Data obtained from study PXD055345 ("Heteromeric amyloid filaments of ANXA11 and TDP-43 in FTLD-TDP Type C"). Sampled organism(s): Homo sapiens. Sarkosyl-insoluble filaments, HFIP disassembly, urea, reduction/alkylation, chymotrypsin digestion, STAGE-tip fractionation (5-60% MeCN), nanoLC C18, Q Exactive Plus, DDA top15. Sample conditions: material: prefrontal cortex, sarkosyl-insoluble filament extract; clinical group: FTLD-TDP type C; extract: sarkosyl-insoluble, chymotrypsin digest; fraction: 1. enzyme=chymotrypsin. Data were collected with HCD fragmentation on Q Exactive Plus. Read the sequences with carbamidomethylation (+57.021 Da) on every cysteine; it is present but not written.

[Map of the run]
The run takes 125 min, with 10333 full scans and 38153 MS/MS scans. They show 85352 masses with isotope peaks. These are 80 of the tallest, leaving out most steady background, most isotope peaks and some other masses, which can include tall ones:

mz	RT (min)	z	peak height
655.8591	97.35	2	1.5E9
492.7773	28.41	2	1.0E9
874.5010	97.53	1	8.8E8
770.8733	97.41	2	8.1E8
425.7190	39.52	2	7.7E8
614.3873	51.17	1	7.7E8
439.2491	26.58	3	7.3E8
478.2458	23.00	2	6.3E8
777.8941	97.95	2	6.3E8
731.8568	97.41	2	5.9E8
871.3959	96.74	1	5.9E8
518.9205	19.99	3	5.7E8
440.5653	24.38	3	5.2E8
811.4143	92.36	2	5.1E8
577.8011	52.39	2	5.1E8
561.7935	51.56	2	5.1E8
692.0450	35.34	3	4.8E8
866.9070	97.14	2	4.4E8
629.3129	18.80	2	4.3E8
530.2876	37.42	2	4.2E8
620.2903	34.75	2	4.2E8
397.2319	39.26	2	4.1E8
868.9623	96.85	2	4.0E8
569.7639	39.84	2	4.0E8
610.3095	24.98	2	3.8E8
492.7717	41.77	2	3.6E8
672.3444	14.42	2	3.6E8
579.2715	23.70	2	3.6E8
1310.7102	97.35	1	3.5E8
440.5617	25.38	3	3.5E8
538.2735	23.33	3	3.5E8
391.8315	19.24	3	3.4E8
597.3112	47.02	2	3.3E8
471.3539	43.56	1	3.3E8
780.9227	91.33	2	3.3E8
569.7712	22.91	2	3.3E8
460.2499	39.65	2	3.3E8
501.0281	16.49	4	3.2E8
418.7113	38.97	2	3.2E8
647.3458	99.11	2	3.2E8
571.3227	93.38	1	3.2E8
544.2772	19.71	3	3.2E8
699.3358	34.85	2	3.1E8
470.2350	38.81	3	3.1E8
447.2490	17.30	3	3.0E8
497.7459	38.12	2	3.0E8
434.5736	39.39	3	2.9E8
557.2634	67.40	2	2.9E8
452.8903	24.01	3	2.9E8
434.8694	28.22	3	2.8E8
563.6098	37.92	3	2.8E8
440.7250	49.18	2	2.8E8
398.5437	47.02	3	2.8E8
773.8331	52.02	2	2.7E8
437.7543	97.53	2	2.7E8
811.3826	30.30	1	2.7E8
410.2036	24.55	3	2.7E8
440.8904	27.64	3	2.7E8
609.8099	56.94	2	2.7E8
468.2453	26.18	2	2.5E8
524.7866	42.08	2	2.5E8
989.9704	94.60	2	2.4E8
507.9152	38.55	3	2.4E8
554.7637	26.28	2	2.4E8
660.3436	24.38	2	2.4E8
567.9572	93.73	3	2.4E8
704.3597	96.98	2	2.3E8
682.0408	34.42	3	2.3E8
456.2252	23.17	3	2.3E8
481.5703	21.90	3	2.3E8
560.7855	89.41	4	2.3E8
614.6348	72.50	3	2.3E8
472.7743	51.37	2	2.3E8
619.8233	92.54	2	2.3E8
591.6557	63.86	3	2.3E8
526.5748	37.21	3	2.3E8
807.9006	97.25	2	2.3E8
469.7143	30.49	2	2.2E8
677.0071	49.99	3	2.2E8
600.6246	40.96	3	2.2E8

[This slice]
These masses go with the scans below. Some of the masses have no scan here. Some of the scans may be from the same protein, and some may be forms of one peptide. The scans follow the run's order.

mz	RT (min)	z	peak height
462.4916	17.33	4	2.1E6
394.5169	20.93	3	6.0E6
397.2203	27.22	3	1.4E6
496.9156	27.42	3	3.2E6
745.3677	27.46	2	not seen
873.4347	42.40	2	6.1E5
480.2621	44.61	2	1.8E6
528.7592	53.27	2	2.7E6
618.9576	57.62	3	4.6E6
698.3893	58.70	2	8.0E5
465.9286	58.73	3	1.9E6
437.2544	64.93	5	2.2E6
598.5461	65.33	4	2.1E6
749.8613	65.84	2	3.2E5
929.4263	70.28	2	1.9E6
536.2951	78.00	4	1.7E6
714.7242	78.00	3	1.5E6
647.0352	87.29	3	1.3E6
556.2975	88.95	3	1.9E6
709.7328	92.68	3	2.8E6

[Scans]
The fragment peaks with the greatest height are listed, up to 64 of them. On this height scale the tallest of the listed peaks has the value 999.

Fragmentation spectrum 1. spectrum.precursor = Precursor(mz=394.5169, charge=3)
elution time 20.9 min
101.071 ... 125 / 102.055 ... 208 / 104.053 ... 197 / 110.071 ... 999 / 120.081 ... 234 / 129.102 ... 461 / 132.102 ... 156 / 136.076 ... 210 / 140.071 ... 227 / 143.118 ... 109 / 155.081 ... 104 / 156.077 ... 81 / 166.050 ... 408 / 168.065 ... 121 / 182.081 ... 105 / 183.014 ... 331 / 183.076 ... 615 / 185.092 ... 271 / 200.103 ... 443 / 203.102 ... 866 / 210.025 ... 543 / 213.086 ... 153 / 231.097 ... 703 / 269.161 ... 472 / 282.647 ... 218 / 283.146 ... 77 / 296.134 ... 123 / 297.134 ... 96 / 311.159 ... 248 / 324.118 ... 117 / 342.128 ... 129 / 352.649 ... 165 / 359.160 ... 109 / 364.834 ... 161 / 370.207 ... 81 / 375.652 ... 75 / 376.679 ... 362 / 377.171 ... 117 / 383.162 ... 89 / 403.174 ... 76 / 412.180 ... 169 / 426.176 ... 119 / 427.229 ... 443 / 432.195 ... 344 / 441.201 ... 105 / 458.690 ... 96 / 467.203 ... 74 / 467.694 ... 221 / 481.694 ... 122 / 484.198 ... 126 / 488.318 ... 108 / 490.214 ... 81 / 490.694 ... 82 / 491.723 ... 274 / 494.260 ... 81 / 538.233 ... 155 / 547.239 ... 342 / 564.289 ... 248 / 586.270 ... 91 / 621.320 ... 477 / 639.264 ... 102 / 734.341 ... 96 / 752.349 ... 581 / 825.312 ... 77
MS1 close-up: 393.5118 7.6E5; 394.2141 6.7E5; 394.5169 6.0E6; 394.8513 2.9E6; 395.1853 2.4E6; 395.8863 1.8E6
Fragment assignments: {"Imm-Q": 101.071, "Imm-E": 102.055, "Imm-M": 104.053, "Imm-H": 110.071, "y(1)": 132.102, "b(2)-NH3": 183.076, "b(2)": 200.103, "internal TE-CO": 203.102, "internal TE-H2O": 213.086, "internal TE": 231.097, "y(2)": 269.161, "y(5)²⁺": 282.647, "internal HGT": 296.134, "y(6)²⁺": 311.159, "y(3)": 370.207, "y(7)²⁺": 376.679, "b(4)-H2O": 412.180, "y(4)": 427.229, "y(8)-H2O²⁺": 432.195, "y(8)²⁺": 441.201, "y(9)²⁺": 491.723, "y(10)-NH3²⁺": 547.239, "y(5)": 564.289, "y(7)-H2O": 734.341, "y(7)": 752.349}
Top hit: AQTEMGHGTHL (almost certain, 99%)

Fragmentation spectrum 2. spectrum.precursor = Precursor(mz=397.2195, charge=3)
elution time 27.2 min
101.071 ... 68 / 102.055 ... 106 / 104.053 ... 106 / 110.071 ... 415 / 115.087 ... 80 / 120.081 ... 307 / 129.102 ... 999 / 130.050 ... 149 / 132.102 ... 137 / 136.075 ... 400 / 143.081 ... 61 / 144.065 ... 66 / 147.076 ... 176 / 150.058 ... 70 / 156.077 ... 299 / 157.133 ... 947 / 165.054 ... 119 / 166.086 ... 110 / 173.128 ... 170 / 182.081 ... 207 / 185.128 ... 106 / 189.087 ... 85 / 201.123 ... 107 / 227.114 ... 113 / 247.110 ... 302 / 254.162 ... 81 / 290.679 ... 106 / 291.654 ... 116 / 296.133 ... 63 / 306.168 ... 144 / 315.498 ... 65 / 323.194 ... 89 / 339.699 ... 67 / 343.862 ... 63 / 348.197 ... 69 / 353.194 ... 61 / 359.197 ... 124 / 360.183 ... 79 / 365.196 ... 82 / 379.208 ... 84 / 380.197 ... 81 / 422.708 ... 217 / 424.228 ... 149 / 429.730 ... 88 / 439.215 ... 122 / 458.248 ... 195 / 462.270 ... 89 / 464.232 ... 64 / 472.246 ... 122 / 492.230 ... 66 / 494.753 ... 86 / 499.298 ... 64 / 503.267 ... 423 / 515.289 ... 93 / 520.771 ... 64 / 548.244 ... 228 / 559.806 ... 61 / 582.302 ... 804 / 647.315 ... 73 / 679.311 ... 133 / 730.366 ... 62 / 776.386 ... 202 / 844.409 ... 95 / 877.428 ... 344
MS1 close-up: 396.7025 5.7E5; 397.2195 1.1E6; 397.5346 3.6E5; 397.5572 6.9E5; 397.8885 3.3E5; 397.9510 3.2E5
Fragment assignments: {"Imm-H": 110.071, "Imm-F": 120.081, "Imm-Y": 136.075, "a(2)": 157.133, "y(1)": 166.086, "b(2)": 185.128, "internal PR": 254.162, "y(4)²⁺": 291.654, "internal TGH": 296.133, "y(5)²⁺": 360.183, "internal KTGH": 424.228, "y(7)²⁺": 439.215, "y(8)-NH3²⁺": 494.753, "y(8)²⁺": 503.267, "y(9)²⁺": 559.806, "y(4)": 582.302, "y(6)": 776.386, "y(7)": 877.428}
Top hit: AIKTGHPRYF (almost certain, 99%)

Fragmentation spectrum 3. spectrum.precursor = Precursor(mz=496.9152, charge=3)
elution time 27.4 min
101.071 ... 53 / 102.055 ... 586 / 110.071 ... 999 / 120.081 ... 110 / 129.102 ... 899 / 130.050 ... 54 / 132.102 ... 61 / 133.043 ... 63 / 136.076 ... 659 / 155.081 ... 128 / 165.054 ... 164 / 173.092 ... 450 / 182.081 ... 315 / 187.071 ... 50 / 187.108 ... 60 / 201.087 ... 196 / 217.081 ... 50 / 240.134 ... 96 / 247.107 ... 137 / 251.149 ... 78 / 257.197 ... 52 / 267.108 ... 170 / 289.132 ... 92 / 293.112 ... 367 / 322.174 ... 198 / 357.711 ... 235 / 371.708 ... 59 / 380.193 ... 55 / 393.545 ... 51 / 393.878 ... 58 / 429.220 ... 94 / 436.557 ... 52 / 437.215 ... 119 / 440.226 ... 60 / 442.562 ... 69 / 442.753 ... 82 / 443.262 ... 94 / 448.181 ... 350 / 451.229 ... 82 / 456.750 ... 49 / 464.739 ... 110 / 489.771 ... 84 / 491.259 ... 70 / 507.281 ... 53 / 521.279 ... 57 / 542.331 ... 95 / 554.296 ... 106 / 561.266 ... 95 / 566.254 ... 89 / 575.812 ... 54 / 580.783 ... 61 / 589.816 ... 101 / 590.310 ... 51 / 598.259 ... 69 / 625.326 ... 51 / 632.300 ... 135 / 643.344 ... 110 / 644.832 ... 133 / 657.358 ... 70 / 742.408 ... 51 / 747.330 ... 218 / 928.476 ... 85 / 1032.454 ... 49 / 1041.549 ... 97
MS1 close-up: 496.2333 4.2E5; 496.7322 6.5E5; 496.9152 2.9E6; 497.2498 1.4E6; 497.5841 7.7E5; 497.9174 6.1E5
Fragment assignments: {"Imm-E": 102.055, "Imm-H": 110.071, "Imm-Y": 136.076, "a(2)": 173.092, "y(1)": 182.081, "internal AD": 187.071, "b(2)": 201.087, "internal IH": 251.149, "internal KK": 257.197, "internal HE": 267.108, "y(2)-H2O": 293.112, "b(6)²⁺": 322.174, "b(7)²⁺": 371.708, "internal IHE": 380.193, "b(8)²⁺": 429.220, "internal DAIH": 437.215, "internal KKAD": 443.262, "y(3)": 448.181, "internal AIHE": 451.229, "b(9)²⁺": 464.739, "b(10)²⁺": 521.279, "y(4)": 561.266, "y(10)²⁺": 580.783, "b(11)²⁺": 589.816, "b(6)-H2O": 625.326, "y(5)": 632.300, "b(6)": 643.344, "y(11)²⁺": 644.832, "b(7)": 742.408, "y(6)": 747.330, "b(9)": 928.476, "y(9)": 1032.454, "b(10)": 1041.549}
Top hit: AEKKADVDAIHEY (almost certain, 99%)

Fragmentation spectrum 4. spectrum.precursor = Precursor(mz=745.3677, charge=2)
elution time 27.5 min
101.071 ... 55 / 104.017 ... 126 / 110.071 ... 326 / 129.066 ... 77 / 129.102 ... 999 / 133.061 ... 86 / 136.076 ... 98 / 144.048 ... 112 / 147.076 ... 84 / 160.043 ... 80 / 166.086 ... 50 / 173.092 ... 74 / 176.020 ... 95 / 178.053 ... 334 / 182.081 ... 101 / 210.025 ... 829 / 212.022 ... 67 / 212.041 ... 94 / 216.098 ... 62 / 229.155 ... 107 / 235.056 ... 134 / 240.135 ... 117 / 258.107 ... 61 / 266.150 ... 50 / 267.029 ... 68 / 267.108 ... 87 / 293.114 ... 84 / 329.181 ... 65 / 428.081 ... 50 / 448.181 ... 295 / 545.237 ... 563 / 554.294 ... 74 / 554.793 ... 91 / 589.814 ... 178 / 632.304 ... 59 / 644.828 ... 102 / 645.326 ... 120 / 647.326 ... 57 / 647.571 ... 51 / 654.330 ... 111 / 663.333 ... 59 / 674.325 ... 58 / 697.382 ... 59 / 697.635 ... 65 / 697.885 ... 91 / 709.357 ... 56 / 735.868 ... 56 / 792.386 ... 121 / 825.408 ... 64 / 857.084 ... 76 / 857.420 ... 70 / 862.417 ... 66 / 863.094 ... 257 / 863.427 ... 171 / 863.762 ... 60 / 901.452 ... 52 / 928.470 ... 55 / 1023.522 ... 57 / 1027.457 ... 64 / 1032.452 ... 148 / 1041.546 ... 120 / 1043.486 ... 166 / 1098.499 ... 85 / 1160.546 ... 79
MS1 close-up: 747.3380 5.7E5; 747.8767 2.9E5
Fragment assignments: {"Imm-H": 110.071, "Imm-Y": 136.076, "a(2)": 173.092, "y(1)": 182.081, "y(2)-H2O": 293.114, "b(3)": 329.181, "y(3)": 448.181, "b(11)²⁺": 589.814, "y(5)": 632.304, "y(11)²⁺": 644.828, "b(12)-H2O²⁺": 645.326, "b(12)²⁺": 654.330, "y(12)²⁺": 709.357, "precursor-H2O²⁺": 735.868, "b(8)": 857.420, "b(9)": 928.470, "y(9)": 1032.452, "b(10)": 1041.546, "y(10)": 1160.546}
Top hit: AEKKADVDAIHEY as its M+1 isotope (almost certain, 99%)

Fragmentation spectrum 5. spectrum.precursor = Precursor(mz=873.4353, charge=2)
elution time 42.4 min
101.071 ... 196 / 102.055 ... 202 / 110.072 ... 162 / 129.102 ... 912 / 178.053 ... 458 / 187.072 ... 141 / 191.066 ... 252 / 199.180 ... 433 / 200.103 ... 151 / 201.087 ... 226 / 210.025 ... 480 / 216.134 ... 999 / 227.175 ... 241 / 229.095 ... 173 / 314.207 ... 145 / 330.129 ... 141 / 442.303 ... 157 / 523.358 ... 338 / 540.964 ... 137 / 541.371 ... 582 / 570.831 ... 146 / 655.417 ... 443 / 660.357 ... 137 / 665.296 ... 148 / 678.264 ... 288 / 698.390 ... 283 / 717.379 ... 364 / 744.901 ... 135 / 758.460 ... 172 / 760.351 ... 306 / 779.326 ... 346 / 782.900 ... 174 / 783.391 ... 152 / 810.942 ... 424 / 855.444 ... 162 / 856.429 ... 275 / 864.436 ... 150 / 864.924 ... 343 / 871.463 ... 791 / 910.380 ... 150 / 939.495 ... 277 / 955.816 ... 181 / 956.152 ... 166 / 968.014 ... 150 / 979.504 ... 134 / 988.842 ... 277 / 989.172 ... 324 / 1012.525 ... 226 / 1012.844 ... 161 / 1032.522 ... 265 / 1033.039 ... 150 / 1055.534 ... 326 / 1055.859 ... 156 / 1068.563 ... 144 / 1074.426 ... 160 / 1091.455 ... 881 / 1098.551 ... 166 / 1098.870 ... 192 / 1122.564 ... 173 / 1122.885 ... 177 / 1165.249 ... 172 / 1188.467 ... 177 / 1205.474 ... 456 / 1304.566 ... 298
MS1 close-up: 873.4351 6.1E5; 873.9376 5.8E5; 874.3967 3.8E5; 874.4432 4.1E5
Fragment assignments: {"Imm-Q": 101.071, "Imm-H": 110.072, "a(2)": 199.180, "b(2)": 227.175, "b(3)": 314.207, "b(4)": 442.303, "b(5)-H2O": 523.358, "b(5)": 541.371, "b(6)": 655.417, "b(12)²⁺": 660.357, "internal PSQTHN": 665.296, "y(5)": 678.264, "b(13)²⁺": 717.379, "y(13)²⁺": 760.351, "b(14)²⁺": 782.900, "precursor-H2O²⁺": 864.436, "precursor-NH3²⁺": 864.924, "y(9)-NH3": 1074.426, "y(9)": 1091.455, "y(10)-NH3": 1188.467, "y(11)": 1304.566}
Top hit: LLSKVNPSQTHNNMY (almost certain, 99%)

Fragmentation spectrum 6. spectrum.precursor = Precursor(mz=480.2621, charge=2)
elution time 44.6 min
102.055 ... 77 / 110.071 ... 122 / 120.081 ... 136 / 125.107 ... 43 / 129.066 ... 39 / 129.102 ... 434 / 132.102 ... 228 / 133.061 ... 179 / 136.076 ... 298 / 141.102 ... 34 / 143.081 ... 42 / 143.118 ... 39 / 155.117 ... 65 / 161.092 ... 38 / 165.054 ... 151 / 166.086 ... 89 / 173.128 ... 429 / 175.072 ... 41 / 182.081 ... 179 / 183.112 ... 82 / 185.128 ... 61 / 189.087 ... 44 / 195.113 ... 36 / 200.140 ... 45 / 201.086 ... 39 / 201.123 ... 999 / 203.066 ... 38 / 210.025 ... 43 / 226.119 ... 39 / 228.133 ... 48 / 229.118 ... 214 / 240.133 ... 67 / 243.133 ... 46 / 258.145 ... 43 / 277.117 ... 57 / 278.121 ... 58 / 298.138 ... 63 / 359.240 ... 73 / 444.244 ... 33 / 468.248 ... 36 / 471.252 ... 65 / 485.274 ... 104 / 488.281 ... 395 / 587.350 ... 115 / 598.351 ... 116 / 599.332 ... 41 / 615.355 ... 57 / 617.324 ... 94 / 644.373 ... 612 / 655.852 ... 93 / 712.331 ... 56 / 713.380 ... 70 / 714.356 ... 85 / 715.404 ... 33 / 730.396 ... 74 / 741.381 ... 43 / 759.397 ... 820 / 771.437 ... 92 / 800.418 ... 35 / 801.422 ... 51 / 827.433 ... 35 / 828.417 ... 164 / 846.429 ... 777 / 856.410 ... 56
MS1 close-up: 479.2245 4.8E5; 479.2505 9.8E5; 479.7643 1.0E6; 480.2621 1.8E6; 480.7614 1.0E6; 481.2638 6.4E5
Fragment assignments: {"Imm-E": 102.055, "y(1)": 132.102, "a(2)": 173.128, "internal SD-CO": 175.072, "b(2)-H2O": 183.112, "y(2)-H2O": 185.128, "b(2)": 201.123, "internal SD": 203.066, "internal VE": 229.118, "b(3)-H2O": 298.138, "y(3)": 359.240, "precursor-H2O²⁺": 471.252, "y(4)": 488.281, "y(5)": 587.350, "y(6)": 644.373, "y(7)-H2O": 741.381, "y(7)": 759.397, "b(8)": 828.417, "y(8)": 846.429}
Top hit: LSDGVERAL (almost certain, 99%)

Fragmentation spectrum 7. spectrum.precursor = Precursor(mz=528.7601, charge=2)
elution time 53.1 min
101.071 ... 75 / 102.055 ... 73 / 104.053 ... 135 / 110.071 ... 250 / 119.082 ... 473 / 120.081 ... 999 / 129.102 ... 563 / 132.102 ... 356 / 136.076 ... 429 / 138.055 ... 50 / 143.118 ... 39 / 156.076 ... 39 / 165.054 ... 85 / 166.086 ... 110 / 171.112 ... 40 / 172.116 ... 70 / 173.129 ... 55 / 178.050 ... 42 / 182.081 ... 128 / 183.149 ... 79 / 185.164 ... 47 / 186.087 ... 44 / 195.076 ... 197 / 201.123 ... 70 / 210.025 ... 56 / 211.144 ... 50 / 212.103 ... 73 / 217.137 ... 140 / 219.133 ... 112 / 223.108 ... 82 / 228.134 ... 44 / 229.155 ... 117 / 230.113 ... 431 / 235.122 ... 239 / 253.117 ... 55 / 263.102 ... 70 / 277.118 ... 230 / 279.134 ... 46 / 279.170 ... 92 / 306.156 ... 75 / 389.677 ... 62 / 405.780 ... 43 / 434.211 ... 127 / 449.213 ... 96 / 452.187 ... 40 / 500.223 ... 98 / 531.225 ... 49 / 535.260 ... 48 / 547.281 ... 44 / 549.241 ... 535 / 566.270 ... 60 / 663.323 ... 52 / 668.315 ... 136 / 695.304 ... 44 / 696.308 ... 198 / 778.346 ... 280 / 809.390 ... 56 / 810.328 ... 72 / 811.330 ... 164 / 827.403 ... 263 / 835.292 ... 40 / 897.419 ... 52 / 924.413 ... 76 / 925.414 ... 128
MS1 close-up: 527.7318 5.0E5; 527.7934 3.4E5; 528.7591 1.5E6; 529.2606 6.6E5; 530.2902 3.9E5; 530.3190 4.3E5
Fragment assignments: {"Imm-Q": 101.071, "Imm-H": 110.071, "Imm-F": 120.081, "y(1)": 132.102, "b(2)-H2O": 212.103, "b(2)": 230.113, "y(2)": 279.170, "internal PHA": 306.156, "b(7)²⁺": 389.677, "internal QPHA": 434.211, "internal HAQD": 452.187, "b(5)": 535.260, "internal PHAQD": 549.241, "b(6)": 663.323, "internal PHAQDF": 696.308, "b(7)": 778.346, "y(7)-H2O": 809.390, "y(7)": 827.403, "a(8)": 897.419, "b(8)": 925.414}
Top hit: TQPHAQDFL (almost certain, 99%)

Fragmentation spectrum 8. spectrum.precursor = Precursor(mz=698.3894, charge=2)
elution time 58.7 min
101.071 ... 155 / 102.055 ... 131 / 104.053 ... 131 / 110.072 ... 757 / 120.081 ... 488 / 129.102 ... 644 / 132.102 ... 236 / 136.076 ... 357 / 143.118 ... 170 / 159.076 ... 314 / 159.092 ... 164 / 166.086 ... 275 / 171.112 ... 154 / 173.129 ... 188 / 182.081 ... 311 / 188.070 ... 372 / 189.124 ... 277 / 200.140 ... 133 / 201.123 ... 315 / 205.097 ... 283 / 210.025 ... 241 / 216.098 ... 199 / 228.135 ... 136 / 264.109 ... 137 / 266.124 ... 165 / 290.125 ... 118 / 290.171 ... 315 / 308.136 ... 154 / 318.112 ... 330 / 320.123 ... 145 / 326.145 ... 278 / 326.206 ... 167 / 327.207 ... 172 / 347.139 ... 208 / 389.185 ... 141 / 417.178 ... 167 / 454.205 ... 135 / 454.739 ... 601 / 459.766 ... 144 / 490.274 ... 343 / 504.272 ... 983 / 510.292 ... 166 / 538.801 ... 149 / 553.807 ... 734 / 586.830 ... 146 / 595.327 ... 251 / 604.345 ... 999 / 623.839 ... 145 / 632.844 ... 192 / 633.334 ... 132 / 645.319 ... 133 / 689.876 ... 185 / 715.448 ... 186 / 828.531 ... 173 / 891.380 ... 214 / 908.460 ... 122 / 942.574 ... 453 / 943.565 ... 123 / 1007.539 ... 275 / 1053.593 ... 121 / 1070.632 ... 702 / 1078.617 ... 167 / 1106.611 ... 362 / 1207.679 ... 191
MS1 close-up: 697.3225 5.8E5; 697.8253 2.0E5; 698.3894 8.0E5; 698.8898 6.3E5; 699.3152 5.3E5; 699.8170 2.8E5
Fragment assignments: {"Imm-Q": 101.071, "Imm-H": 110.072, "y(1)": 132.102, "internal TG": 159.076, "y(2)-H2O": 171.112, "internal VT-CO": 173.129, "y(2)": 189.124, "internal NI-CO": 200.140, "internal VT": 201.123, "internal NI": 228.135, "internal HQ": 266.124, "y(3)": 290.171, "b(3)-H2O": 308.136, "b(3)": 326.145, "b(4)": 454.205, "b(8)²⁺": 454.739, "b(9)²⁺": 504.272, "b(10)²⁺": 553.807, "b(11)-H2O²⁺": 595.327, "y(11)²⁺": 604.345, "b(12)-H2O²⁺": 623.839, "b(12)²⁺": 632.844, "precursor-NH3²⁺": 689.876, "y(7)": 715.448, "y(8)": 828.531, "y(9)": 942.574, "b(9)": 1007.539, "y(10)": 1070.632, "a(10)": 1078.617, "b(10)": 1106.611, "y(11)": 1207.679}
Top hit: STHQNIRAVVTGL (almost certain, 99%)

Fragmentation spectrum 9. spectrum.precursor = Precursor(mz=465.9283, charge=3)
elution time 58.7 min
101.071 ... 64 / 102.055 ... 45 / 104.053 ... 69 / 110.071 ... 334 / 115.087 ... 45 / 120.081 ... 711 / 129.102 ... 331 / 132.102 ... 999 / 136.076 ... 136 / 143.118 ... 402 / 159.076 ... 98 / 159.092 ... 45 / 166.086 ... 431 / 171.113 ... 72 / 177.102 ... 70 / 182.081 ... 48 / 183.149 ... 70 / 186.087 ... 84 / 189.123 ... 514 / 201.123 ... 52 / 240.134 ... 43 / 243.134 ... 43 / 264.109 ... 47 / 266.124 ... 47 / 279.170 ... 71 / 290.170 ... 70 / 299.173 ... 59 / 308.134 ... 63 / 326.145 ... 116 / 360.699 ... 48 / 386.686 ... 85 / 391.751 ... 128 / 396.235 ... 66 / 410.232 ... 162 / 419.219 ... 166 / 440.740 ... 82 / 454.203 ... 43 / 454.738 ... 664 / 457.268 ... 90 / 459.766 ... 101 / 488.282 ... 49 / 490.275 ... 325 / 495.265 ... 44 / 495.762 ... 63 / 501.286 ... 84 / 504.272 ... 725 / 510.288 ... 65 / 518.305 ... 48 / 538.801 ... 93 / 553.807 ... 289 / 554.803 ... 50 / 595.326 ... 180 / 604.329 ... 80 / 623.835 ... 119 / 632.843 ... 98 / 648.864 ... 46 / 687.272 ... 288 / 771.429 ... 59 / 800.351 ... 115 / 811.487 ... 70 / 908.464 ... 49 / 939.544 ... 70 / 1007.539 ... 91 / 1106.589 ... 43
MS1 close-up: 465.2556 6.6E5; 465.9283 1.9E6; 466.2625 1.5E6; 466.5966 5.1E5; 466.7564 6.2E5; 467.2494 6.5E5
Same neutral mass as scan 8, in a different charge state and at about the same time. Shared peaks include that scan's b(8)²⁺, b(9), b(9)²⁺, b(10)²⁺, b(12)²⁺, y(1), y(2) and y(3).
Fragment assignments: {"Imm-Q": 101.071, "Imm-H": 110.071, "y(1)": 132.102, "internal TG": 159.076, "y(2)-H2O": 171.113, "y(2)": 189.123, "internal VT": 201.123, "internal HQ": 266.124, "y(3)": 290.170, "b(3)-H2O": 308.134, "b(3)": 326.145, "b(7)²⁺": 419.219, "b(4)": 454.203, "b(8)²⁺": 454.738, "b(9)-H2O²⁺": 495.265, "b(9)-NH3²⁺": 495.762, "b(9)²⁺": 504.272, "b(10)²⁺": 553.807, "b(11)-H2O²⁺": 595.326, "b(11)²⁺": 604.329, "b(12)-H2O²⁺": 623.835, "b(12)²⁺": 632.843, "b(8)": 908.464, "b(9)": 1007.539}
Top hit: STHQNIRAVVTGL (almost certain, 99%)

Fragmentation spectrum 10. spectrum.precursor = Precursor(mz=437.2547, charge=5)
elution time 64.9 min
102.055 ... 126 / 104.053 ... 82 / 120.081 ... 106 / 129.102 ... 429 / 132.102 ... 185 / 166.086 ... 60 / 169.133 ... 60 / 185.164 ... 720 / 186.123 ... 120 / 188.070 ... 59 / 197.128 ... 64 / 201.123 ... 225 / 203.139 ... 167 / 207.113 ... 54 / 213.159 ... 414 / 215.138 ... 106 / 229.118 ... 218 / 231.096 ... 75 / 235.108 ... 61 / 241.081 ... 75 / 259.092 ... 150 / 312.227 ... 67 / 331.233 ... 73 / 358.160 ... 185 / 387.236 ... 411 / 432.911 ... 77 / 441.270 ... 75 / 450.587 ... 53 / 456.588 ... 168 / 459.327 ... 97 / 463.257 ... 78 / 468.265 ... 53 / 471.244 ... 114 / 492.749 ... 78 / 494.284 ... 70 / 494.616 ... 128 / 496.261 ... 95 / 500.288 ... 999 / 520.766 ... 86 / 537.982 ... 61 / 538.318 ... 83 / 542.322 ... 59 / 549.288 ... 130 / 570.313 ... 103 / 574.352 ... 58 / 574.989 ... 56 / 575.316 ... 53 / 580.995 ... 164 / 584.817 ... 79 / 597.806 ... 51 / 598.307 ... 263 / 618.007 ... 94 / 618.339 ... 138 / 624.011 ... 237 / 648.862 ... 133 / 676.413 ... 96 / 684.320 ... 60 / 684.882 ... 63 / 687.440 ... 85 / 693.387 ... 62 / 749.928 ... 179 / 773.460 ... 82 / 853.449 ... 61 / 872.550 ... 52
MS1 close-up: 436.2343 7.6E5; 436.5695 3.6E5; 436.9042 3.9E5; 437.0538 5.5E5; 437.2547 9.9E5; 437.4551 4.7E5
Fragment assignments: {"Imm-E": 102.055, "Imm-M": 104.053, "y(1)": 132.102, "a(2)": 185.164, "internal GK": 186.123, "internal VE-CO": 201.123, "y(2)": 203.139, "b(2)": 213.159, "internal VE": 229.118, "internal EE-CO": 231.096, "internal EE-H2O": 241.081, "internal EE": 259.092, "b(3)": 312.227, "y(3)": 331.233, "internal VEE": 358.160, "b(4)": 441.270, "y(4)": 459.327, "internal LVEE": 471.244, "internal PRNQ": 496.261, "y(13)³⁺": 500.288, "y(14)³⁺": 537.982, "y(14)³⁺+i": 538.318, "b(5)": 570.313, "y(5)": 574.352, "y(15)³⁺": 580.995, "y(16)³⁺": 624.011, "internal PRNQMG": 684.320, "y(6)": 687.440, "y(13)²⁺": 749.928, "b(15)-NH3²⁺": 853.449, "y(8)": 872.550}
Top hit: VLVEEIPRNQMGKIDKKAL as its M+1 isotope (almost certain, 99%)

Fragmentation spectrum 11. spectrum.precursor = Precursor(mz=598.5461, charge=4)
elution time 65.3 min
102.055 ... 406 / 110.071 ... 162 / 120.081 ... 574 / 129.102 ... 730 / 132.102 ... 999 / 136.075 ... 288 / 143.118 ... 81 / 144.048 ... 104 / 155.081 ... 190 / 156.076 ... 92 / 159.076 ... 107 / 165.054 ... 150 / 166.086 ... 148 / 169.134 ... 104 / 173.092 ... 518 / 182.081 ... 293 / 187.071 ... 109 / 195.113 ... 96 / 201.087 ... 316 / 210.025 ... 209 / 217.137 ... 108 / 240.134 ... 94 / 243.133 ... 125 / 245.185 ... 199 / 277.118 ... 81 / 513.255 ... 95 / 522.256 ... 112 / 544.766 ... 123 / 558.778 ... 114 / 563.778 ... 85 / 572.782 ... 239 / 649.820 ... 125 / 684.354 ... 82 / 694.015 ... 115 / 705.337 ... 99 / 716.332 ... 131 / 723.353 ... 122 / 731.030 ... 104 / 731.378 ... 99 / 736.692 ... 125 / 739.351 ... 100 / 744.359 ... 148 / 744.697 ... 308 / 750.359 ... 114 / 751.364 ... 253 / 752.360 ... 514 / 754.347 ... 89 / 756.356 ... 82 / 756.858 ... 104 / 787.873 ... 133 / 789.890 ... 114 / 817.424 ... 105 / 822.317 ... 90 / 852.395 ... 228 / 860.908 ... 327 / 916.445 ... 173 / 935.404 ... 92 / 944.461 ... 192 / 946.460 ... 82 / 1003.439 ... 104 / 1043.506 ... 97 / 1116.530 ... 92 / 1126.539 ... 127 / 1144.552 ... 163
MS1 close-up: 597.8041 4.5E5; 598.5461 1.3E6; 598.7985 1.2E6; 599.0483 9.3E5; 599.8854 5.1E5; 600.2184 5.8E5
Fragment assignments: {"Imm-E": 102.055, "Imm-F": 120.081, "y(1)": 132.102, "internal PG": 155.081, "internal GT": 159.076, "a(2)": 173.092, "internal EG": 187.071, "b(2)": 201.087, "internal EL": 243.133, "y(2)": 245.185, "internal FE": 277.118, "b(10)-H2O²⁺": 513.255, "b(10)²⁺": 522.256, "b(11)-H2O²⁺": 563.778, "b(11)²⁺": 572.782, "b(13)²⁺": 649.820, "b(20)³⁺": 716.332, "b(14)²⁺": 723.353, "y(20)³⁺": 731.030, "b(15)²⁺": 787.873, "y(7)": 817.424, "b(16)²⁺": 852.395, "b(17)²⁺": 916.445, "b(10)": 1043.506, "b(11)-H2O": 1126.539, "b(11)": 1144.552}
Top hit: AEGDERGTKVTPGFEEKEGELL (almost certain, 99%)

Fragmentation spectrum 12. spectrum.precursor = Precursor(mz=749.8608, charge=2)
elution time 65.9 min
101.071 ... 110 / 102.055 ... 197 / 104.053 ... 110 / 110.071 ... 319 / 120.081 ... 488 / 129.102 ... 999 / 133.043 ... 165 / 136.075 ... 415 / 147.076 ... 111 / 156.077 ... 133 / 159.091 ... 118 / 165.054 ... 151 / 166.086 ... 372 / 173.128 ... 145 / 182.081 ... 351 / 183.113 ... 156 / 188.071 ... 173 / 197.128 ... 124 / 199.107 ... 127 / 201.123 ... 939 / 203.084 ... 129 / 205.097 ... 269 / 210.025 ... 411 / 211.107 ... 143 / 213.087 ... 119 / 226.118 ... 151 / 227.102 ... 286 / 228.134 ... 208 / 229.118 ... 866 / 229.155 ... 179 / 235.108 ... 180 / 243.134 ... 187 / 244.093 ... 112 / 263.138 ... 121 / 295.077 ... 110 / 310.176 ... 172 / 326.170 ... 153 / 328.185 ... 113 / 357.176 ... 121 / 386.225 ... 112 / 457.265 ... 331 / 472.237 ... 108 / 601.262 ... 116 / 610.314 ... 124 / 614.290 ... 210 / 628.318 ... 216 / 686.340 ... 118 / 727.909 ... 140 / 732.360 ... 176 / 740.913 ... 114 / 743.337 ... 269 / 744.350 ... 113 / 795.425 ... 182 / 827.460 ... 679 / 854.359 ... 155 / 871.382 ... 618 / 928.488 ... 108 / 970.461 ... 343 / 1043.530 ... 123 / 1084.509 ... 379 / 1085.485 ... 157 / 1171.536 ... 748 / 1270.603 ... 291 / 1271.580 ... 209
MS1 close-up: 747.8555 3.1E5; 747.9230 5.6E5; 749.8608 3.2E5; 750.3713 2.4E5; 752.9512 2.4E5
Fragment assignments: {"Imm-Q": 101.071, "a(1)": 102.055, "Imm-F": 120.081, "Imm-Y": 136.075, "y(1)": 166.086, "a(2)": 201.123, "b(2)-H2O": 211.107, "internal VQ": 228.134, "b(2)": 229.118, "b(3)-H2O": 310.176, "b(3)": 328.185, "internal VQE": 357.176, "b(6)-H2O": 610.314, "y(4)": 614.290, "y(5)": 743.337, "y(6)-NH3": 854.359, "y(6)": 871.382, "y(7)": 970.461, "y(8)": 1084.509, "y(9)": 1171.536, "y(10)": 1270.603}
Top hit: EVVSNVQEYREF (almost certain, 99%)

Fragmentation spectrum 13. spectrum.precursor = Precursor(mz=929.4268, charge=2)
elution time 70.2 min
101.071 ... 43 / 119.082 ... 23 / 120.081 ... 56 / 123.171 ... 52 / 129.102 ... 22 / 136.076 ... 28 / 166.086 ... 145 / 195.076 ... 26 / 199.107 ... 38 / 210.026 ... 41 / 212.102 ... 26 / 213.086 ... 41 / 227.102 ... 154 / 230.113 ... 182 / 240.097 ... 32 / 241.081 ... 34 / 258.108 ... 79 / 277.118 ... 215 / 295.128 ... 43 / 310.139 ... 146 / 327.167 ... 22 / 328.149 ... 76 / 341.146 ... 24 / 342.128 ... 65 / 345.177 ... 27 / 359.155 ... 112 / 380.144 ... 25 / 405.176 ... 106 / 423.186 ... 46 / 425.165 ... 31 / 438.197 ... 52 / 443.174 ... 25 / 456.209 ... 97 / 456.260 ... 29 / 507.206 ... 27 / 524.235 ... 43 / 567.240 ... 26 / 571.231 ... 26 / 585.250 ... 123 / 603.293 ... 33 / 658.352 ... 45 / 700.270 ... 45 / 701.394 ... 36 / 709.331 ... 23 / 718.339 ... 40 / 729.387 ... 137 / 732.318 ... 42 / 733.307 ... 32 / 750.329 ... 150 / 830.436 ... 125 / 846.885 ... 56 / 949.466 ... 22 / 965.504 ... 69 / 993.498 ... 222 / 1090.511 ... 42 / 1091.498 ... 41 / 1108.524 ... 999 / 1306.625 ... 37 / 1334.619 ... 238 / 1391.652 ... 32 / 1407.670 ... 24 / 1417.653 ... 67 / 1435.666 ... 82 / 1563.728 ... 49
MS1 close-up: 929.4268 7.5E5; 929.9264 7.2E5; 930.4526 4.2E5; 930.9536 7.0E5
Fragment assignments: {"Imm-Q": 101.071, "Imm-F": 120.081, "Imm-Y": 136.076, "y(1)": 166.086, "internal PE-CO": 199.107, "internal TQ-H2O": 212.102, "internal DP": 213.086, "internal PE": 227.102, "internal TQ": 230.113, "internal QE-H2O": 240.097, "internal QE": 258.108, "y(2)-H2O": 277.118, "y(2)": 295.128, "internal PET-H2O": 310.139, "internal PET": 328.149, "internal ETQ-H2O": 341.146, "internal DPE": 342.128, "internal ETQ": 359.155, "internal TYD": 380.144, "y(3)-H2O": 405.176, "y(3)": 423.186, "internal DPET": 443.174, "internal PETQ": 456.209, "b(4)": 456.260, "y(4)-NH3": 507.206, "y(4)": 524.235, "internal PETQE": 585.250, "b(11)²⁺": 603.293, "b(6)": 658.352, "a(7)": 701.394, "b(13)-H2O²⁺": 709.331, "b(13)²⁺": 718.339, "b(7)": 729.387, "y(6)-H2O": 732.318, "y(6)-NH3": 733.307, "y(6)": 750.329, "b(8)": 830.436, "b(15)²⁺": 846.885, "a(9)": 965.504, "b(9)": 993.498, "b(10)-H2O": 1090.511, "b(10)-NH3": 1091.498, "b(10)": 1108.524, "a(12)": 1306.625, "b(12)": 1334.619, "a(13)": 1407.670, "b(13)-H2O": 1417.653, "b(13)": 1435.666, "b(14)": 1563.728}
Top hit: RGLETTATYDPETQEF (almost certain, 99%)

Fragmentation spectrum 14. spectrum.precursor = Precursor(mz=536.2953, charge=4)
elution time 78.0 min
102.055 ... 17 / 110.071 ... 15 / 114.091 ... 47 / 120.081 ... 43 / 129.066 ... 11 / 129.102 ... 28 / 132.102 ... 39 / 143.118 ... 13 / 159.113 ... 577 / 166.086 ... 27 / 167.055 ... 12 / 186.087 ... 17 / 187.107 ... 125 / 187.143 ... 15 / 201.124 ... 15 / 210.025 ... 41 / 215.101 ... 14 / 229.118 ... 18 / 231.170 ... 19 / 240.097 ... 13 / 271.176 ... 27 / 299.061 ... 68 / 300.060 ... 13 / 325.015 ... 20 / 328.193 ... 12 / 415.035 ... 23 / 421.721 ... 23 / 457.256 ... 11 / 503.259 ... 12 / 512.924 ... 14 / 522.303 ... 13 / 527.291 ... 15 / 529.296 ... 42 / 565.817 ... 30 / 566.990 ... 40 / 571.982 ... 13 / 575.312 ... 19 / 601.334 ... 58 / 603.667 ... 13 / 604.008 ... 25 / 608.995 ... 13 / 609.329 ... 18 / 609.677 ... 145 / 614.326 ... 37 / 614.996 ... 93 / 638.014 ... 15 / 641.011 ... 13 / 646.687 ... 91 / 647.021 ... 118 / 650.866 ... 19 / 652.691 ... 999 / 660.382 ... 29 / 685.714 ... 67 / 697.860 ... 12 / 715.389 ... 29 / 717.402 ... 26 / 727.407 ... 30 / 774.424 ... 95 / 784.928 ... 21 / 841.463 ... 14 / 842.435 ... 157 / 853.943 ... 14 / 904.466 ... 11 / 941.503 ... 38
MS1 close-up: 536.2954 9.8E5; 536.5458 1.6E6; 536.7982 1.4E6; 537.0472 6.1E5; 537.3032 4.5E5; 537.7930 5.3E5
Fragment assignments: {"Imm-E": 102.055, "y(1)-H2O": 114.091, "internal GA": 129.066, "y(1)": 132.102, "a(2)": 159.113, "b(2)": 187.107, "internal VE-CO": 201.124, "internal VE": 229.118, "b(7)²⁺": 421.721, "y(10)²⁺": 522.303, "internal EQIR": 527.291, "y(15)³⁺": 529.296, "y(11)²⁺": 565.817, "y(16)³⁺": 566.990, "y(5)": 575.312, "y(12)²⁺": 601.334, "y(17)³⁺": 609.677, "y(13)²⁺": 650.866, "y(18)³⁺": 652.691, "y(19)³⁺": 685.714, "y(14)²⁺": 715.389, "y(15)-NH3²⁺": 784.928, "y(16)-NH3²⁺": 841.463, "b(7)": 842.435, "b(8)": 941.503}
Top hit: SVEQIREVASGAARIRGETL (almost certain, 99%)

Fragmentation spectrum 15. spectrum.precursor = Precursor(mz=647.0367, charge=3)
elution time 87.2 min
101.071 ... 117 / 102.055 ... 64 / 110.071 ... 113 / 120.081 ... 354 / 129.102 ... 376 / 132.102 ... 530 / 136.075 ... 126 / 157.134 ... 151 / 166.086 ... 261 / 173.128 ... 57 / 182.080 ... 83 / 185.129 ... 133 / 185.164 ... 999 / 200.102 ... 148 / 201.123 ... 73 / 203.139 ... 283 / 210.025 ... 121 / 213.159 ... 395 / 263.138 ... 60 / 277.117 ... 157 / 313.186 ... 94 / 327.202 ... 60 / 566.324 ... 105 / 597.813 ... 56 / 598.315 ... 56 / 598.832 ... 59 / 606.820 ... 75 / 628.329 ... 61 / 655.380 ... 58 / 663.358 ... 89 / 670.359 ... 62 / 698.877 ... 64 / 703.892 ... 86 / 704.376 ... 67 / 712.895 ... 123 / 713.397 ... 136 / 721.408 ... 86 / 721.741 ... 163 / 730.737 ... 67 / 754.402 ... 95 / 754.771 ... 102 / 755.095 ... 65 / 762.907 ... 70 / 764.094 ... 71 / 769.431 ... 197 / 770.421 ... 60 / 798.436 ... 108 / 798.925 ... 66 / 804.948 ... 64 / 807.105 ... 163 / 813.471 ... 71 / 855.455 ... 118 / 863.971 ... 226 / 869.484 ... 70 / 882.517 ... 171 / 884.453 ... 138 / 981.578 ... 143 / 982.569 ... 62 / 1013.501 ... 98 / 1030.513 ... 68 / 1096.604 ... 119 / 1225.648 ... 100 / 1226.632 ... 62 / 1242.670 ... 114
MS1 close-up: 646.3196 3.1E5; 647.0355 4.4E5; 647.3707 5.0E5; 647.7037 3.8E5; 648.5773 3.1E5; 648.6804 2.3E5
Fragment assignments: {"Imm-Q": 101.071, "Imm-E": 102.055, "y(1)": 132.102, "y(2)-H2O": 185.129, "a(2)": 185.164, "internal AQ": 200.102, "y(2)": 203.139, "b(2)": 213.159, "y(3)-H2O": 313.186, "b(3)": 327.202, "b(6)": 655.380, "b(14)-H2O²⁺": 703.892, "b(14)-NH3²⁺": 704.376, "b(14)²⁺": 712.895, "b(14)²⁺+i": 713.397, "b(8)": 769.431, "y(16)-NH3²⁺": 798.436, "b(16)²⁺": 804.948, "y(17)-NH3²⁺": 855.455, "y(17)²⁺": 863.971, "b(9)": 882.517, "b(10)": 981.578, "b(11)": 1096.604, "b(12)": 1225.648}
Top hit: LVNTARGGLVDEKALAQAL (almost certain, 99%)

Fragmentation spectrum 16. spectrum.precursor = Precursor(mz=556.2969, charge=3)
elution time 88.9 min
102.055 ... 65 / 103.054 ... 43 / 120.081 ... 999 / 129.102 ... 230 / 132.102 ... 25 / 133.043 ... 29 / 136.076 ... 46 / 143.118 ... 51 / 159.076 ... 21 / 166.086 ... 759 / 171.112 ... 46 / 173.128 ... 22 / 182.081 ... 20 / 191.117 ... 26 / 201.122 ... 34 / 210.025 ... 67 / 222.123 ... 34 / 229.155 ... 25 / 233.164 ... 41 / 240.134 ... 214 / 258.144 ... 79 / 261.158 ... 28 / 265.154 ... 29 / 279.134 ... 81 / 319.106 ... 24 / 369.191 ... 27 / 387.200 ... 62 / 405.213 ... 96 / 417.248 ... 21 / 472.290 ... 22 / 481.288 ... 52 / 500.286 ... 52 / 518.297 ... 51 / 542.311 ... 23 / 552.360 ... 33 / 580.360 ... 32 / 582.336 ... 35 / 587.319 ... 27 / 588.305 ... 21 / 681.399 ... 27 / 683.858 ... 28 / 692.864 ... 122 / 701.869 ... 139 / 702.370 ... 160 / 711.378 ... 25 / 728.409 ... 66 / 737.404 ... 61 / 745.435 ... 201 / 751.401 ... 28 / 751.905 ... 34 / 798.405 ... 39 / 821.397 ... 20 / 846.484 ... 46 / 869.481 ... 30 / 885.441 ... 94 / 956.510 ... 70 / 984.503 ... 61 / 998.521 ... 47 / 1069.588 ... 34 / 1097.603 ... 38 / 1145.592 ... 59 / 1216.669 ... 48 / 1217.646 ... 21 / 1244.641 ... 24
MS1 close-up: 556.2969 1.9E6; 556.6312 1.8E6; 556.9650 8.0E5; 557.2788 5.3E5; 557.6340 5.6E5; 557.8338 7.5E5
Fragment assignments: {"a(1)": 102.055, "Imm-F": 120.081, "y(1)": 166.086, "internal LS-CO": 173.128, "internal LS": 201.122, "internal FL-CO": 233.164, "b(2)-H2O": 240.134, "b(2)": 258.144, "internal FL": 261.158, "y(2)": 265.154, "b(3)-H2O": 387.200, "b(3)": 405.213, "internal PRIN": 481.288, "b(4)-H2O": 500.286, "b(4)": 518.297, "b(5)-H2O": 587.319, "b(10)²⁺": 588.305, "b(12)-H2O²⁺": 692.864, "b(12)²⁺": 701.869, "b(12)²⁺+i": 702.370, "y(6)-NH3": 728.409, "y(6)": 745.435, "b(13)²⁺": 751.401, "b(13)²⁺+i": 751.905, "b(7)": 821.397, "y(7)": 846.484}
Top hit: EKFLSSETPRINVF (almost certain, 99%)

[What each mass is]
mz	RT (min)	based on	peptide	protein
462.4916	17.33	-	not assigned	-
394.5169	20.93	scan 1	AQTEMGHGTHL	ACOX1
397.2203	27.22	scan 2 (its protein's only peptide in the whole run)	AIKTGHPRYF	GAD2 (rests on one peptide)
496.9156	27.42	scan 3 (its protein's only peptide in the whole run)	AEKKADVDAIHEY	DDX41 (rests on one peptide)
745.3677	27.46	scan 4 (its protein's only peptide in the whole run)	AEKKADVDAIHEY as its M+1 isotope	DDX41 (rests on one peptide)
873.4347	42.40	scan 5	LLSKVNPSQTHNNMY	SEC23A
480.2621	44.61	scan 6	LSDGVERAL	CTBP1
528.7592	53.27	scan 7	TQPHAQDFL	ACSF3
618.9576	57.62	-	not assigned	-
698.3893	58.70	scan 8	STHQNIRAVVTGL	ACSF3
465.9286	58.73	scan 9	STHQNIRAVVTGL	ACSF3
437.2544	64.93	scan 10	VLVEEIPRNQMGKIDKKAL as its M+1 isotope	ACSF3
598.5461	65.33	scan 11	AEGDERGTKVTPGFEEKEGELL	ACSF3
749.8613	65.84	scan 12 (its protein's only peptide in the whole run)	EVVSNVQEYREF	COQ10A (rests on one peptide)
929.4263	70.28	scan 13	RGLETTATYDPETQEF	ACOX1
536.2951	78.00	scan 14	SVEQIREVASGAARIRGETL	CTBP1 (or a close relative)
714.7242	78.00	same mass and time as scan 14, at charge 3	SVEQIREVASGAARIRGETL	CTBP1 (or a close relative)
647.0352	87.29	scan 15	LVNTARGGLVDEKALAQAL	CTBP1
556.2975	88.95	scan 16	EKFLSSETPRINVF	ACSF3
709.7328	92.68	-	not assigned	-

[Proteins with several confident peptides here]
- Scans 1 and 13: 2 peptides of Peroxisomal acyl-coenzyme A oxidase 1 (ACOX1, Q15067). These scans cover residues 137-163 of its 660 residues.
- Scans 6, 14 and 15: 3 peptides of C-terminal-binding protein 1 (CTBP1, Q13363). These scans cover residues 158-177, 207-215 and 261-279 of its 440 residues. 1 of the peptides could also come from a close relative.
- Scans 7, 8, 9, 10, 11 and 16: 5 peptides of Malonate--CoA ligase ACSF3, mitochondrial (ACSF3, Q4G176). These scans cover residues 214-226, 277-290, 309-317, 405-426 and 551-569 of its 576 residues.